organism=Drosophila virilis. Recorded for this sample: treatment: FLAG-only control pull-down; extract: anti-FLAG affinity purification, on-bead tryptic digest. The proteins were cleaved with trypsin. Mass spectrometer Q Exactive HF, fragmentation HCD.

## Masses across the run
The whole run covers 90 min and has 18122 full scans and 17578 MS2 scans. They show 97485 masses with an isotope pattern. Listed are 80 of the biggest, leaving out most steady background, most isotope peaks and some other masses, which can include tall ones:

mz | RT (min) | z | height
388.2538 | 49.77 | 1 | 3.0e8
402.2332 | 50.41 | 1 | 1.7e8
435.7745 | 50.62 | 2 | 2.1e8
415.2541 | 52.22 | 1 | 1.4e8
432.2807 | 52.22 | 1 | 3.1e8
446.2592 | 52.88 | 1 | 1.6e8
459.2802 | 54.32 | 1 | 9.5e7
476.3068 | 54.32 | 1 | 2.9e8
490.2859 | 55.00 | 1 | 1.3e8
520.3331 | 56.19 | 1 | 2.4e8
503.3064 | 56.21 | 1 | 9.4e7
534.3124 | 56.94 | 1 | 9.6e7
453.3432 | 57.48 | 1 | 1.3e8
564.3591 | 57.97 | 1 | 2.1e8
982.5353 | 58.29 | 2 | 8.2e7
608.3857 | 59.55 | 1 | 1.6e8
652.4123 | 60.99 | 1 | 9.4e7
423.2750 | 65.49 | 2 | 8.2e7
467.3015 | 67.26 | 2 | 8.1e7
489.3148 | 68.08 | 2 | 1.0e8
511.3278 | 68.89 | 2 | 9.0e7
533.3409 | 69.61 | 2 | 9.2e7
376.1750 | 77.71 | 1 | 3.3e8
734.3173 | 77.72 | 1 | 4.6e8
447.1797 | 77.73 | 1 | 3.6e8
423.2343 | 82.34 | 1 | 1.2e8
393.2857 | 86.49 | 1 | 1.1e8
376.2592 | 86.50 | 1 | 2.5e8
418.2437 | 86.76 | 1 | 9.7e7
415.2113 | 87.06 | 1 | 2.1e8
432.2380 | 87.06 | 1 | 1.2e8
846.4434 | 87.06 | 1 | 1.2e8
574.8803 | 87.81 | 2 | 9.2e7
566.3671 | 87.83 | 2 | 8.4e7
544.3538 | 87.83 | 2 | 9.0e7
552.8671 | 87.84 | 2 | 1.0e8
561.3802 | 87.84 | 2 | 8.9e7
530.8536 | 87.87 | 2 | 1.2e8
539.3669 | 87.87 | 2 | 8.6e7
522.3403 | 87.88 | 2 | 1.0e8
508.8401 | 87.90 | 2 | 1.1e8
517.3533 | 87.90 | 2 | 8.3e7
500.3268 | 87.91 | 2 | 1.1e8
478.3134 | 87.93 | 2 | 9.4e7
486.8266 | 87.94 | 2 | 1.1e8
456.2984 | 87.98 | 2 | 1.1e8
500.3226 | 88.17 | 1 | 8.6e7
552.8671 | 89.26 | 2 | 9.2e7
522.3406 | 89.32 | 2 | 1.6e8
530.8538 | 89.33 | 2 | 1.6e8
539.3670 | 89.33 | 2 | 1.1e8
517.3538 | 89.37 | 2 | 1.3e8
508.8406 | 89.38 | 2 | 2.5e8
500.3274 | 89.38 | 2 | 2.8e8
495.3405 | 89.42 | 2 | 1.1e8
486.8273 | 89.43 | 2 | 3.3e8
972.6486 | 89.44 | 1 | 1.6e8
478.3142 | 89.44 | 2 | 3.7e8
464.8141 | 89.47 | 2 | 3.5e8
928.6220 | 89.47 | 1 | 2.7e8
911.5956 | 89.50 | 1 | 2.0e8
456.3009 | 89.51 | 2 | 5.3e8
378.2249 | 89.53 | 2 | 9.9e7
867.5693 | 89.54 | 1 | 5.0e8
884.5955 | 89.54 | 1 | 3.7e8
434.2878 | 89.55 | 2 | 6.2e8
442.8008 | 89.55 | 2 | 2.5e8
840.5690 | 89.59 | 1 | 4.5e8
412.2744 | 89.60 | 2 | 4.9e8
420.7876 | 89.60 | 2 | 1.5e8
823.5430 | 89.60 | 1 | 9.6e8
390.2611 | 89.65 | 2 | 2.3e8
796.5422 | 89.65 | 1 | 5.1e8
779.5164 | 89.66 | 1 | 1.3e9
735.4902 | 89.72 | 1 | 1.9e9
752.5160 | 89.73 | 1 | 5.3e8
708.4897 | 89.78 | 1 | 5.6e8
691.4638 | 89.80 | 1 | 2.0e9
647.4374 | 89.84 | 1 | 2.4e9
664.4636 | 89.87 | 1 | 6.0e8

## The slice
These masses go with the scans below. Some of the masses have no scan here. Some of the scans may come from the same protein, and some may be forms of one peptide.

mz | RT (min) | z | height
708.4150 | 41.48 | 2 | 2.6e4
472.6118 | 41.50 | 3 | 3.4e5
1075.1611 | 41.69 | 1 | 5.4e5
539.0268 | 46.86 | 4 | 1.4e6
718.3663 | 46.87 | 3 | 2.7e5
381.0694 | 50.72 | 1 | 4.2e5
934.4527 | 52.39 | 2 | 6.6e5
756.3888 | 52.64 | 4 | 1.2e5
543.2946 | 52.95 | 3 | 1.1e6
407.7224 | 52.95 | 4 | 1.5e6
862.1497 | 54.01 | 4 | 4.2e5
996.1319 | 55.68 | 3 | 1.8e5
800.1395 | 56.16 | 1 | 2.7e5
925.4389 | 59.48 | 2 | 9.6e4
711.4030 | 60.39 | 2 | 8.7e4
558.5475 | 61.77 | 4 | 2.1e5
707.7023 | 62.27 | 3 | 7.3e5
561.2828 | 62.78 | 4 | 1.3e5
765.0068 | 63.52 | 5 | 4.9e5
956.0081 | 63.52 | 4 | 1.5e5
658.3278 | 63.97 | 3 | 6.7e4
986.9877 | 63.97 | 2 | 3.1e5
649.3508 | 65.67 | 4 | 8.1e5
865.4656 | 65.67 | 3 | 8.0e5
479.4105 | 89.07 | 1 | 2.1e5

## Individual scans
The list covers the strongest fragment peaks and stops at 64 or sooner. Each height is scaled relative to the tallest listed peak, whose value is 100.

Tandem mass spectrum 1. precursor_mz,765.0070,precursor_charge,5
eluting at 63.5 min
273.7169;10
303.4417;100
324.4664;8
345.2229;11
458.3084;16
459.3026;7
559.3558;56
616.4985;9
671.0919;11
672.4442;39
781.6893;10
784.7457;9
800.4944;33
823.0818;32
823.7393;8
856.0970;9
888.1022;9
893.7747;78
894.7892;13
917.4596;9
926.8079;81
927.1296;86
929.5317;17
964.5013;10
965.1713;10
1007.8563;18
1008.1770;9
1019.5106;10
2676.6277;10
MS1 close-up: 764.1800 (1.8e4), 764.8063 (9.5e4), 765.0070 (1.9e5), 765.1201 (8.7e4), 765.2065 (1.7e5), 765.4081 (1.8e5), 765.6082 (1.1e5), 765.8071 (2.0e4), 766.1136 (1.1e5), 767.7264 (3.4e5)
Matched peaks: 345.2229 is y3; 458.3084 is y4; 559.3558 is y5; 672.4442 is y6; 784.7457 is b22+++; 800.4944 is y7; 823.0818 is b23+++; 893.7747 is b25+++; 926.8079 is b26+++; 929.5317 is y8; 964.5013 is b27+++
Call: WLRPSGGASGEKSATRKPDQLEDPDVLEQLTLLGR as its M+1 isotope (confidence 90%)
From: [histone H3]-lysine(36) N-trimethyltransferase (Dvir\GJ13235, B4LGJ8)

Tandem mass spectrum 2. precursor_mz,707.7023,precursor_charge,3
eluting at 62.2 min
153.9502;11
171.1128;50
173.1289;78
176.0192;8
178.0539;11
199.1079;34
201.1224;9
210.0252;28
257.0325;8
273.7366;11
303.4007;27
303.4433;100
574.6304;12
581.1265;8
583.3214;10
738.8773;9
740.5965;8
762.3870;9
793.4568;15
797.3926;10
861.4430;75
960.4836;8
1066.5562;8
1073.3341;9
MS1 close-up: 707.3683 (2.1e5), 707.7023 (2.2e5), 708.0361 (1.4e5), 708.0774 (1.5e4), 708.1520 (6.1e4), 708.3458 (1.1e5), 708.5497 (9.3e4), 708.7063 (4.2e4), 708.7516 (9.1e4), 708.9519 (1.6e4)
Matched peaks: 173.1289 is a2; 201.1224 is b2; 583.3214 is y5; 762.3870 is y14++; 793.4568 is y7; 861.4430 is y16++; 960.4836 is y18++
Call: SLPTPTSELEASNPLHDIAK as its M+1 isotope (confidence 90%)
From: [histone H3]-lysine(36) N-trimethyltransferase (Dvir\GJ13235, B4LGJ8)

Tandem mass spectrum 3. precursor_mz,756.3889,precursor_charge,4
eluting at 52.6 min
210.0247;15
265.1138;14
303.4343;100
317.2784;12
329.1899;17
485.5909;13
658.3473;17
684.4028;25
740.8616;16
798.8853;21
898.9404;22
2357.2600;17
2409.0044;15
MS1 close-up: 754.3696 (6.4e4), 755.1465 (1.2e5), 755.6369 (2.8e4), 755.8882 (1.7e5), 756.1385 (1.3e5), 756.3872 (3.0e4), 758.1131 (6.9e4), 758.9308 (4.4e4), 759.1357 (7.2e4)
Matched peaks: 329.1899 is y3; 658.3473 is y6; 684.4028 is b7; 740.8616 is y15++
Call: AATAKQLPISQDSLDSSSSSSTKASELPGR as its M+3 isotope (confidence 60%)
From: [histone H3]-lysine(36) N-trimethyltransferase (Dvir\GJ13235, B4LGJ8), if the peptide is right

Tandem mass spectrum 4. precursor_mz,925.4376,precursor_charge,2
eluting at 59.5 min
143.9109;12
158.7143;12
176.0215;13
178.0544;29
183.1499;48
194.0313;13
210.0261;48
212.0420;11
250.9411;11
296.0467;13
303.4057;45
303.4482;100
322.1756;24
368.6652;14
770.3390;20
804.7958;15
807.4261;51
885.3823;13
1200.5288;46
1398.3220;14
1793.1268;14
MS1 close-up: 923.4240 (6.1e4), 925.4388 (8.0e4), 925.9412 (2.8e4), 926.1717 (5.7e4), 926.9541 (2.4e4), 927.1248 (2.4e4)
Matched peaks: 322.1756 is b3; 770.3390 is y8; 885.3823 is y9; 1200.5288 is y12
Call: [Gln->pyro-Glu]-QLPISQDSLDSSSSSSTK (confidence 60%)
From: [histone H3]-lysine(36) N-trimethyltransferase (Dvir\GJ13235, B4LGJ8), if the peptide is right

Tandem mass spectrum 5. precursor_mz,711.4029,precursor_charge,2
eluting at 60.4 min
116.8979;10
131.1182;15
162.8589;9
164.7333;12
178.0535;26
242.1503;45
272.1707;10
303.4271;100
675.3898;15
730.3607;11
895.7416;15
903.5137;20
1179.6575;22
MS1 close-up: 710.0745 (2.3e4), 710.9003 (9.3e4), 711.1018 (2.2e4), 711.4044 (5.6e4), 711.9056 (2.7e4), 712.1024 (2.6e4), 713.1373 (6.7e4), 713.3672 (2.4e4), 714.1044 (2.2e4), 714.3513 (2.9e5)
Matched peaks: 242.1503 is b2; 272.1707 is y2; 675.3898 is y6; 903.5137 is y8; 1179.6575 is y10
Call: LQYLDLGFAKPR as its M+1 isotope (confidence 90%)
From: MYND-type domain-containing protein (Dvir\GJ24407, B4LXS9)

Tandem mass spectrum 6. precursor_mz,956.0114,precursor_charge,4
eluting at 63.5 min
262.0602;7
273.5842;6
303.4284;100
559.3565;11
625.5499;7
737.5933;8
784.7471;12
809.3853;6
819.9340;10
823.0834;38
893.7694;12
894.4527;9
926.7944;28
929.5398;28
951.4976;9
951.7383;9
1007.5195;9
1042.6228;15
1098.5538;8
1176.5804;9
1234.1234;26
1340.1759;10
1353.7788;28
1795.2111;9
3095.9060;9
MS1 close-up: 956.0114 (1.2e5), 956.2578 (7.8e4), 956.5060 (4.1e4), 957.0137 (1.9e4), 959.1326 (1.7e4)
Matched peaks: 559.3565 is y5; 784.7471 is b22+++; 823.0834 is b23+++; 893.7694 is b25+++; 894.4527 is b9-H2O; 926.7944 is b26+++; 929.5398 is y8; 951.4976 is prec-NH3++++; 1007.5195 is b28+++; 1042.6228 is y9; 1098.5538 is b11; 1234.1234 is b23++; 1340.1759 is b25++; 1353.7788 is y12
Call: WLRPSGGASGEKSATRKPDQLEDPDVLEQLTLLGR as its M+1 isotope (confidence 60%)
From: [histone H3]-lysine(36) N-trimethyltransferase (Dvir\GJ13235, B4LGJ8), if the peptide is right

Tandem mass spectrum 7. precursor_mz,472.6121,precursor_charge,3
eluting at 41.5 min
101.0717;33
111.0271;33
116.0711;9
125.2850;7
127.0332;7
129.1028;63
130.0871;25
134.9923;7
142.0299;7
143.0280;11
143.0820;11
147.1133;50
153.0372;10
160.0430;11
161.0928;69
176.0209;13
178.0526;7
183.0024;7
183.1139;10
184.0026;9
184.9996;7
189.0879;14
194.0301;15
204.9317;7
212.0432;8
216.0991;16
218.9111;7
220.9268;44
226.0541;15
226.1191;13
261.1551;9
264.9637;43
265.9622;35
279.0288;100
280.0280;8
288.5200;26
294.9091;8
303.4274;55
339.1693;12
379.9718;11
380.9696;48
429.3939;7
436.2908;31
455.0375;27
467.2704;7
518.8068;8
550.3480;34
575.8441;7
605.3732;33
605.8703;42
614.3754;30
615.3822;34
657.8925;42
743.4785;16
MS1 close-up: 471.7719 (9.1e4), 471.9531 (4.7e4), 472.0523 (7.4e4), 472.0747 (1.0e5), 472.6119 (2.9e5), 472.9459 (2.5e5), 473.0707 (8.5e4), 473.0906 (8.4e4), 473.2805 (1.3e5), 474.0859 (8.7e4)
Matched peaks: 101.0717 is immonium Q; 129.1028 is y1-H2O; 130.0871 is y1-NH3; 147.1133 is y1; 161.0928 is a2; 189.0879 is b2; 436.2908 is y8++; 550.3480 is y10++; 605.3732 is y11-H2O++; 605.8703 is y11-H2O++ 13C; 614.3754 is y11++; 615.3822 is y6; 657.8925 is y12++; 743.4785 is y7
Call: TSQLDKKGAQLVK (confidence 99%)
From: MYND-type domain-containing protein (Dvir\GJ24407, B4LXS9)

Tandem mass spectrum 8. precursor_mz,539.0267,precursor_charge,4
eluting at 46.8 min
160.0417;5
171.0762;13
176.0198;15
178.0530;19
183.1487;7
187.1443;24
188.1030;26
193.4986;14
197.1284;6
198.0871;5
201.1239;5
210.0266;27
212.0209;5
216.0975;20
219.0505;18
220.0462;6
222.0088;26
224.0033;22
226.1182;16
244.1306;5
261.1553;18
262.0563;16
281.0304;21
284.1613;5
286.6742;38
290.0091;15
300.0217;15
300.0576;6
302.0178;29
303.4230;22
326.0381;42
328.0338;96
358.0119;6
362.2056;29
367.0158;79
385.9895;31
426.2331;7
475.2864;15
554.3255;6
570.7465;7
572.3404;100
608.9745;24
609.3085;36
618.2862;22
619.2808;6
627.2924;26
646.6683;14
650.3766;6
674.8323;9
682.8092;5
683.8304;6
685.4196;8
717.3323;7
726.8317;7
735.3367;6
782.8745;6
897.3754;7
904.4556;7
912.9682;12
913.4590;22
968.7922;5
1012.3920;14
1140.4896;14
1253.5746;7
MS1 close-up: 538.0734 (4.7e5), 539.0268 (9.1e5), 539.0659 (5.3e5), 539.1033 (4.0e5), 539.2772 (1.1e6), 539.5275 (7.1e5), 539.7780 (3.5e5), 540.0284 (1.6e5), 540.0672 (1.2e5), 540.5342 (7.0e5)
Matched peaks: 188.1030 is a2; 198.0871 is b2-H2O; 216.0975 is b2; 244.1306 is y2-NH3; 261.1553 is y2; 286.6742 is y5++; 362.2056 is y3; 426.2331 is int PLTN; 475.2864 is y4; 554.3255 is y5-H2O; 572.3404 is y5; 608.9745 is y15+++; 609.3085 is y15+++ 13C; 646.6683 is y16+++; 685.4196 is y6
Call: NTISEERHEEDKLPLTNK (confidence 90%)
From: [histone H3]-lysine(36) N-trimethyltransferase (Dvir\GJ13235, B4LGJ8)

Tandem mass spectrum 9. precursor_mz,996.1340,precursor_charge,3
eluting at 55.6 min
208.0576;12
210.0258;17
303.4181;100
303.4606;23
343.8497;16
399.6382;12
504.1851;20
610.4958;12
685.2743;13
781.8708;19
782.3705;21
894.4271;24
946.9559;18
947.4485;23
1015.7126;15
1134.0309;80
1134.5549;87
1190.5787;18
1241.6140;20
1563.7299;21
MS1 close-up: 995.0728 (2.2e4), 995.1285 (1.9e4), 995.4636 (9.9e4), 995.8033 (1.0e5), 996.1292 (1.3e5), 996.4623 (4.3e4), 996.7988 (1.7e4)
Matched peaks: 504.1851 is b5; 781.8708 is y15++; 782.3705 is y15++ 13C; 894.4271 is y10; 946.9559 is y18++; 1134.0309 is y21++; 1190.5787 is y22++
Call: MSGNNTIC[Carbamidomethyl]TITTQPKEWQGATESASGSK as its M+2 isotope (confidence 60%)
From: [histone H3]-lysine(36) N-trimethyltransferase (Dvir\GJ13235, B4LGJ8), if the peptide is right

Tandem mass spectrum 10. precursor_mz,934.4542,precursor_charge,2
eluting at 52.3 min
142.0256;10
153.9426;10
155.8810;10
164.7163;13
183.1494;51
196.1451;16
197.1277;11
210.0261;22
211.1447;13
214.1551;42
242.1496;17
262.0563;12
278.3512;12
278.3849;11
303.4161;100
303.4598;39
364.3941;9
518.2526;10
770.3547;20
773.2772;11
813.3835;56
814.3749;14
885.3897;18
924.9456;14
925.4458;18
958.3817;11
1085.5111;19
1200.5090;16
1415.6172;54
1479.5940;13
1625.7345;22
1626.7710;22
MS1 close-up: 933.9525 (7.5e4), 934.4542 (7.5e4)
Matched peaks: 183.1494 is int LP-CO; 211.1447 is int LP; 214.1551 is a2; 242.1496 is b2; 770.3547 is y8; 813.3835 is y16++; 885.3897 is y9; 924.9456 is prec-H2O++; 925.4458 is prec-NH3++; 1085.5111 is y11; 1200.5090 is y12; 1415.6172 is y14; 1625.7345 is y16
Call: QLPISQDSLDSSSSSSTK as its M+1 isotope (confidence 90%)
From: [histone H3]-lysine(36) N-trimethyltransferase (Dvir\GJ13235, B4LGJ8)

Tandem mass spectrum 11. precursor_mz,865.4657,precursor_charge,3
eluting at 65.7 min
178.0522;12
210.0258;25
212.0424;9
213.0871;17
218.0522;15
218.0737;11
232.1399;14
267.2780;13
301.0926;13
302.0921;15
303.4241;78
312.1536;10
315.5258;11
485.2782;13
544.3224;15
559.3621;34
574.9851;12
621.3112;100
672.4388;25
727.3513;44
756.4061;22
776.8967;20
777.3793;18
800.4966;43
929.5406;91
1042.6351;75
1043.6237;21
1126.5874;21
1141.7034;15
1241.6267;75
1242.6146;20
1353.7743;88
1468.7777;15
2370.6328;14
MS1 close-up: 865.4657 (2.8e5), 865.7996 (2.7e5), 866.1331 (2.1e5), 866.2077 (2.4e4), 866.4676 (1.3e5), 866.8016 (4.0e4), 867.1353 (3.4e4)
Matched peaks: 213.0871 is int PD; 232.1399 is y2; 312.1536 is int PDV; 544.3224 is b5; 559.3621 is y5; 621.3112 is b11++; 672.4388 is y6; 727.3513 is b13++; 756.4061 is b7; 776.8967 is b14++; 800.4966 is y7; 929.5406 is y8; 1042.6351 is y9; 1126.5874 is b10; 1141.7034 is y10; 1241.6267 is b11; 1353.7743 is y12; 1468.7777 is y13
Call: SATRKPDQLEDPDVLEQLTLLGR (confidence 99%)
From: [histone H3]-lysine(36) N-trimethyltransferase (Dvir\GJ13235, B4LGJ8)

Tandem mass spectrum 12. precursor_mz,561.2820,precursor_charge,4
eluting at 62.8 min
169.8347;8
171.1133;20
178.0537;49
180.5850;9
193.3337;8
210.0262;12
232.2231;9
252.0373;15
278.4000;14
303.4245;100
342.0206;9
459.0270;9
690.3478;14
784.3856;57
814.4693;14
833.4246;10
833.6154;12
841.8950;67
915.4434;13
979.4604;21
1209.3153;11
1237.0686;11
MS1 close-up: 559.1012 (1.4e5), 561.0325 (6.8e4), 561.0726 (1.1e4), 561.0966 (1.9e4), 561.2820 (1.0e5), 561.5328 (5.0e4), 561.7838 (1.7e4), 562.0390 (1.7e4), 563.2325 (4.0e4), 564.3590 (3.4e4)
Matched peaks: 171.1133 is b2; 690.3478 is y11++; 784.3856 is y13++; 841.8950 is y14++; 915.4434 is y15++; 979.4604 is y17++
Call: GIIGAFDSTYARDFSQLHSR as its M+1 isotope (confidence 90%)
From: MYND-type domain-containing protein (Dvir\GJ24407, B4LXS9)

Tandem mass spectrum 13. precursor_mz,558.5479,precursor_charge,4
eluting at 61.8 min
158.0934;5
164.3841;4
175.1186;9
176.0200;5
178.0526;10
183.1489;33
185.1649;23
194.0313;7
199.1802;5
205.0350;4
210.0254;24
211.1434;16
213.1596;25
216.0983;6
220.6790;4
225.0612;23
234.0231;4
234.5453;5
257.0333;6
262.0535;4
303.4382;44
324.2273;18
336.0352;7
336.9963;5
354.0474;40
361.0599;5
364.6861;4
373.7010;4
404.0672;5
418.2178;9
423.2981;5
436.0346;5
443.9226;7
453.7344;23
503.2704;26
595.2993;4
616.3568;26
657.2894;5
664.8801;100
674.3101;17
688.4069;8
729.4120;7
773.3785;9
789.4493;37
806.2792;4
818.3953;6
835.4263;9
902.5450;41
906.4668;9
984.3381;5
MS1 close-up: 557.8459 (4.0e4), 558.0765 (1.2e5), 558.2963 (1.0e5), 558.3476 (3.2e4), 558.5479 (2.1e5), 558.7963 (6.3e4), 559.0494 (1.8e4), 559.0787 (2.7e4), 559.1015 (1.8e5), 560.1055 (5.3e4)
Matched peaks: 158.0934 is y1-NH3; 175.1186 is y1; 216.0983 is b2; 324.2273 is int PLL; 418.2178 is y6++; 423.2981 is int PLLV; 453.7344 is y7++; 503.2704 is y8++; 616.3568 is y10++; 657.2894 is b6-NH3; 664.8801 is y11++; 674.3101 is b6; 729.4120 is y12++; 773.3785 is b7; 818.3953 is y6-NH3; 835.4263 is y6; 906.4668 is y7
Call: TNDKTNVEPLLVAPFEMRR as its M+1 isotope (confidence 99%)
From: MYND-type domain-containing protein (Dvir\GJ24407, B4LXS9)

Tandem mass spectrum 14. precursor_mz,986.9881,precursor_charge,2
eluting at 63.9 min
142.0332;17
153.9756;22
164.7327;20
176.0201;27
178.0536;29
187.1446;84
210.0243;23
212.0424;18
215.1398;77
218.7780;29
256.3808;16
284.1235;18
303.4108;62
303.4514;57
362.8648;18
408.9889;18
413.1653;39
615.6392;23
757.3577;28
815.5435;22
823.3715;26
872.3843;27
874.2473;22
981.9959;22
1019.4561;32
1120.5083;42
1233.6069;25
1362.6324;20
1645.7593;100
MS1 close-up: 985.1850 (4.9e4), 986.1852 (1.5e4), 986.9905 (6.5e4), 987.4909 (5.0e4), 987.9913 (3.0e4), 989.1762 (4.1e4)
Matched peaks: 187.1446 is a2; 215.1398 is b2; 284.1235 is int PGE; 413.1653 is int PGEE; 757.3577 is y5; 823.3715 is y13++; 872.3843 is y6; 1019.4561 is y7; 1120.5083 is y8; 1233.6069 is y9; 1362.6324 is y10; 1645.7593 is y13
Call: TILPGEEITFDYQYQR (confidence 99%)
From: [histone H3]-lysine(36) N-trimethyltransferase (Dvir\GJ13235, B4LGJ8)

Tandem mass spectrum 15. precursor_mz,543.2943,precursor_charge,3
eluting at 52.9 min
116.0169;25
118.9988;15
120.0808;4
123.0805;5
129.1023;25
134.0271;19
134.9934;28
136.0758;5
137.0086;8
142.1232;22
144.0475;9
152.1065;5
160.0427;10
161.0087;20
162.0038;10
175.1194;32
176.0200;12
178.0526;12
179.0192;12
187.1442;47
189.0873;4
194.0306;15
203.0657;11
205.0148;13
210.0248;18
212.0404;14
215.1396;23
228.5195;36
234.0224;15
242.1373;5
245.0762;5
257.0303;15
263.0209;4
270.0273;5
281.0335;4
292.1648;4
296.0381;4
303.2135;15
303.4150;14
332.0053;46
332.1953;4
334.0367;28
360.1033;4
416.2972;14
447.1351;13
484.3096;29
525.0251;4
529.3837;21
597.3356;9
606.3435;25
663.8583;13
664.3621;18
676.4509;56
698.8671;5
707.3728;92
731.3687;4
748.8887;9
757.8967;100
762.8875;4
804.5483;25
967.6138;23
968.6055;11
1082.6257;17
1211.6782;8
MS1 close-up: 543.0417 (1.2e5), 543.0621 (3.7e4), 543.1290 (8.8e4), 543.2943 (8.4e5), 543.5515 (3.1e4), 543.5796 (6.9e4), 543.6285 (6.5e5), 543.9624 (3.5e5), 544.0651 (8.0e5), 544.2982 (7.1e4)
Matched peaks: 120.0808 is immonium F; 136.0758 is immonium Y; 175.1194 is y1; 187.1442 is a2; 189.0873 is int TS; 203.0657 is int SD; 215.1396 is b2; 245.0762 is int DE; 292.1648 is int YK; 303.2135 is y2; 360.1033 is int DED; 416.2972 is y3; 447.1351 is int SDED; 484.3096 is y7++; 529.3837 is y4; 597.3356 is y9-H2O++; 606.3435 is y9++; 663.8583 is y10++; 664.3621 is y10++ 13C; 676.4509 is y5; 698.8671 is y11-NH3++; 707.3728 is y11++; 748.8887 is y12-H2O++; 757.8967 is y12++; 804.5483 is y6; 967.6138 is y7; 1082.6257 is y8; 1211.6782 is y9
Call: ITSDEDYKFLIKR (confidence 99%)
From: [histone H3]-lysine(36) N-trimethyltransferase (Dvir\GJ13235, B4LGJ8)

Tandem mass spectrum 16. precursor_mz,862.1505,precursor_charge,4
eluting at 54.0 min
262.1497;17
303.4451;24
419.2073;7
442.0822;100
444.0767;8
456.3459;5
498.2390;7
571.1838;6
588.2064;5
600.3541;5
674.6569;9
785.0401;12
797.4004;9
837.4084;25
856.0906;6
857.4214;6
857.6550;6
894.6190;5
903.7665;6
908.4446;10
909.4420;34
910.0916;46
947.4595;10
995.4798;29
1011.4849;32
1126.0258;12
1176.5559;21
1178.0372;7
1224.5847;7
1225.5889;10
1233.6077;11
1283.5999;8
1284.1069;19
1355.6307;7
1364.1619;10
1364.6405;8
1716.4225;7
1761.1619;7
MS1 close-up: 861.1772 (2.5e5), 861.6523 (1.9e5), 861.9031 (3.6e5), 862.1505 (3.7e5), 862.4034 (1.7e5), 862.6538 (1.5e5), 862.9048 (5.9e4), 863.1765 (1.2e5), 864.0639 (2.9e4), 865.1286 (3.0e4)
Matched peaks: 262.1497 is y2; 419.2073 is y8++; 498.2390 is y10++; 588.2064 is b6-NH3; 674.6569 is y19+++; 837.4084 is y8; 856.0906 is y24+++; 908.4446 is y9; 909.4420 is y25+++; 995.4798 is y10; 1011.4849 is y19++; 1126.0258 is y21++; 1176.5559 is y22++; 1224.5847 is y23-NH3++; 1225.5889 is y12; 1283.5999 is y24++; 1284.1069 is y24++ 13C
Call: MSGNNTIC[Carbamidomethyl]TITTQPKEWQGATESASGSKSESR as its M+2 isotope (confidence 40%) or MSGN[Deamidated]NTIC[Carbamidomethyl]TITTQPKEWQGATESASGSKSESR as its M+1 isotope (confidence 25%) or MSGNN[Deamidated]TIC[Carbamidomethyl]TITTQPKEWQGATESASGSKSESR as its M+1 isotope (confidence 25%)
From: [histone H3]-lysine(36) N-trimethyltransferase (Dvir\GJ13235, B4LGJ8)

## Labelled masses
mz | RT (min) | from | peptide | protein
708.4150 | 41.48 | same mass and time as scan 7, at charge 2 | TSQLDKKGAQLVK | MYND-type domain-containing protein (B4LXS9)
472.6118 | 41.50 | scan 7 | TSQLDKKGAQLVK | MYND-type domain-containing protein (B4LXS9)
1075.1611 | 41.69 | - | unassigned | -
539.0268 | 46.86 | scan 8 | NTISEERHEEDKLPLTNK | [histone H3]-lysine(36) N-trimethyltransferase (B4LGJ8)
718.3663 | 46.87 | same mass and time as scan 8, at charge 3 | NTISEERHEEDKLPLTNK | [histone H3]-lysine(36) N-trimethyltransferase (B4LGJ8)
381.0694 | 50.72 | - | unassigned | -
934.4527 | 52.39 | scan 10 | QLPISQDSLDSSSSSSTK as its M+1 isotope | [histone H3]-lysine(36) N-trimethyltransferase (B4LGJ8)
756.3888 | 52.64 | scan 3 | AATAKQLPISQDSLDSSSSSSTKASELPGR as its M+3 isotope (uncertain) | [histone H3]-lysine(36) N-trimethyltransferase (B4LGJ8), if the peptide is right
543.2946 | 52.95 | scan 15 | ITSDEDYKFLIKR | [histone H3]-lysine(36) N-trimethyltransferase (B4LGJ8)
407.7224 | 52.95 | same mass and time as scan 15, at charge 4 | ITSDEDYKFLIKR | [histone H3]-lysine(36) N-trimethyltransferase (B4LGJ8)
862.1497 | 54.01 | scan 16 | MSGNNTIC[Carbamidomethyl]TITTQPKEWQGATESASGSKSESR as its M+2 isotope (uncertain) | [histone H3]-lysine(36) N-trimethyltransferase (B4LGJ8)
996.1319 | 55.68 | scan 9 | MSGNNTIC[Carbamidomethyl]TITTQPKEWQGATESASGSK as its M+2 isotope (uncertain) | [histone H3]-lysine(36) N-trimethyltransferase (B4LGJ8), if the peptide is right
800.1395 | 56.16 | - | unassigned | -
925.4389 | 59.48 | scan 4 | [Gln->pyro-Glu]-QLPISQDSLDSSSSSSTK (uncertain) | [histone H3]-lysine(36) N-trimethyltransferase (B4LGJ8), if the peptide is right
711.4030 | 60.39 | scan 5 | LQYLDLGFAKPR as its M+1 isotope | MYND-type domain-containing protein (B4LXS9)
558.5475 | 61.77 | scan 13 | TNDKTNVEPLLVAPFEMRR as its M+1 isotope | MYND-type domain-containing protein (B4LXS9)
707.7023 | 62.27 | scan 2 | SLPTPTSELEASNPLHDIAK as its M+1 isotope | [histone H3]-lysine(36) N-trimethyltransferase (B4LGJ8)
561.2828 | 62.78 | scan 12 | GIIGAFDSTYARDFSQLHSR as its M+1 isotope | MYND-type domain-containing protein (B4LXS9)
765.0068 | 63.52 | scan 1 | WLRPSGGASGEKSATRKPDQLEDPDVLEQLTLLGR as its M+1 isotope | [histone H3]-lysine(36) N-trimethyltransferase (B4LGJ8)
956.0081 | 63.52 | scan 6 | WLRPSGGASGEKSATRKPDQLEDPDVLEQLTLLGR as its M+1 isotope (uncertain) | [histone H3]-lysine(36) N-trimethyltransferase (B4LGJ8), if the peptide is right
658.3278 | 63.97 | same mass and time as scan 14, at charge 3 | TILPGEEITFDYQYQR | [histone H3]-lysine(36) N-trimethyltransferase (B4LGJ8)
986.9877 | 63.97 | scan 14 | TILPGEEITFDYQYQR | [histone H3]-lysine(36) N-trimethyltransferase (B4LGJ8)
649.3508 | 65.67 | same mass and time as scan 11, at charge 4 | SATRKPDQLEDPDVLEQLTLLGR | [histone H3]-lysine(36) N-trimethyltransferase (B4LGJ8)
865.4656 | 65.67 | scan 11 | SATRKPDQLEDPDVLEQLTLLGR | [histone H3]-lysine(36) N-trimethyltransferase (B4LGJ8)
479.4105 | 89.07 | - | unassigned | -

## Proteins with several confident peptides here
- Scans 1, 2, 8, 10, 11, 14, 15 and 16: 8 peptides of [histone H3]-lysine(36) N-trimethyltransferase (Dvir\GJ13235, B4LGJ8). These scans cover residues 765-782, 829-846, 854-873, 1178-1193, 1285-1319, 1528-1559 and 1940-1952 of its 2005 residues. Scans 3, 4, 6 and 9 may belong here too.
- Scans 5, 7, 12 and 13: 4 peptides of MYND-type domain-containing protein (Dvir\GJ24407, B4LXS9). These scans cover residues 262-273, 400-412, 514-532 and 554-573 of its 703 residues.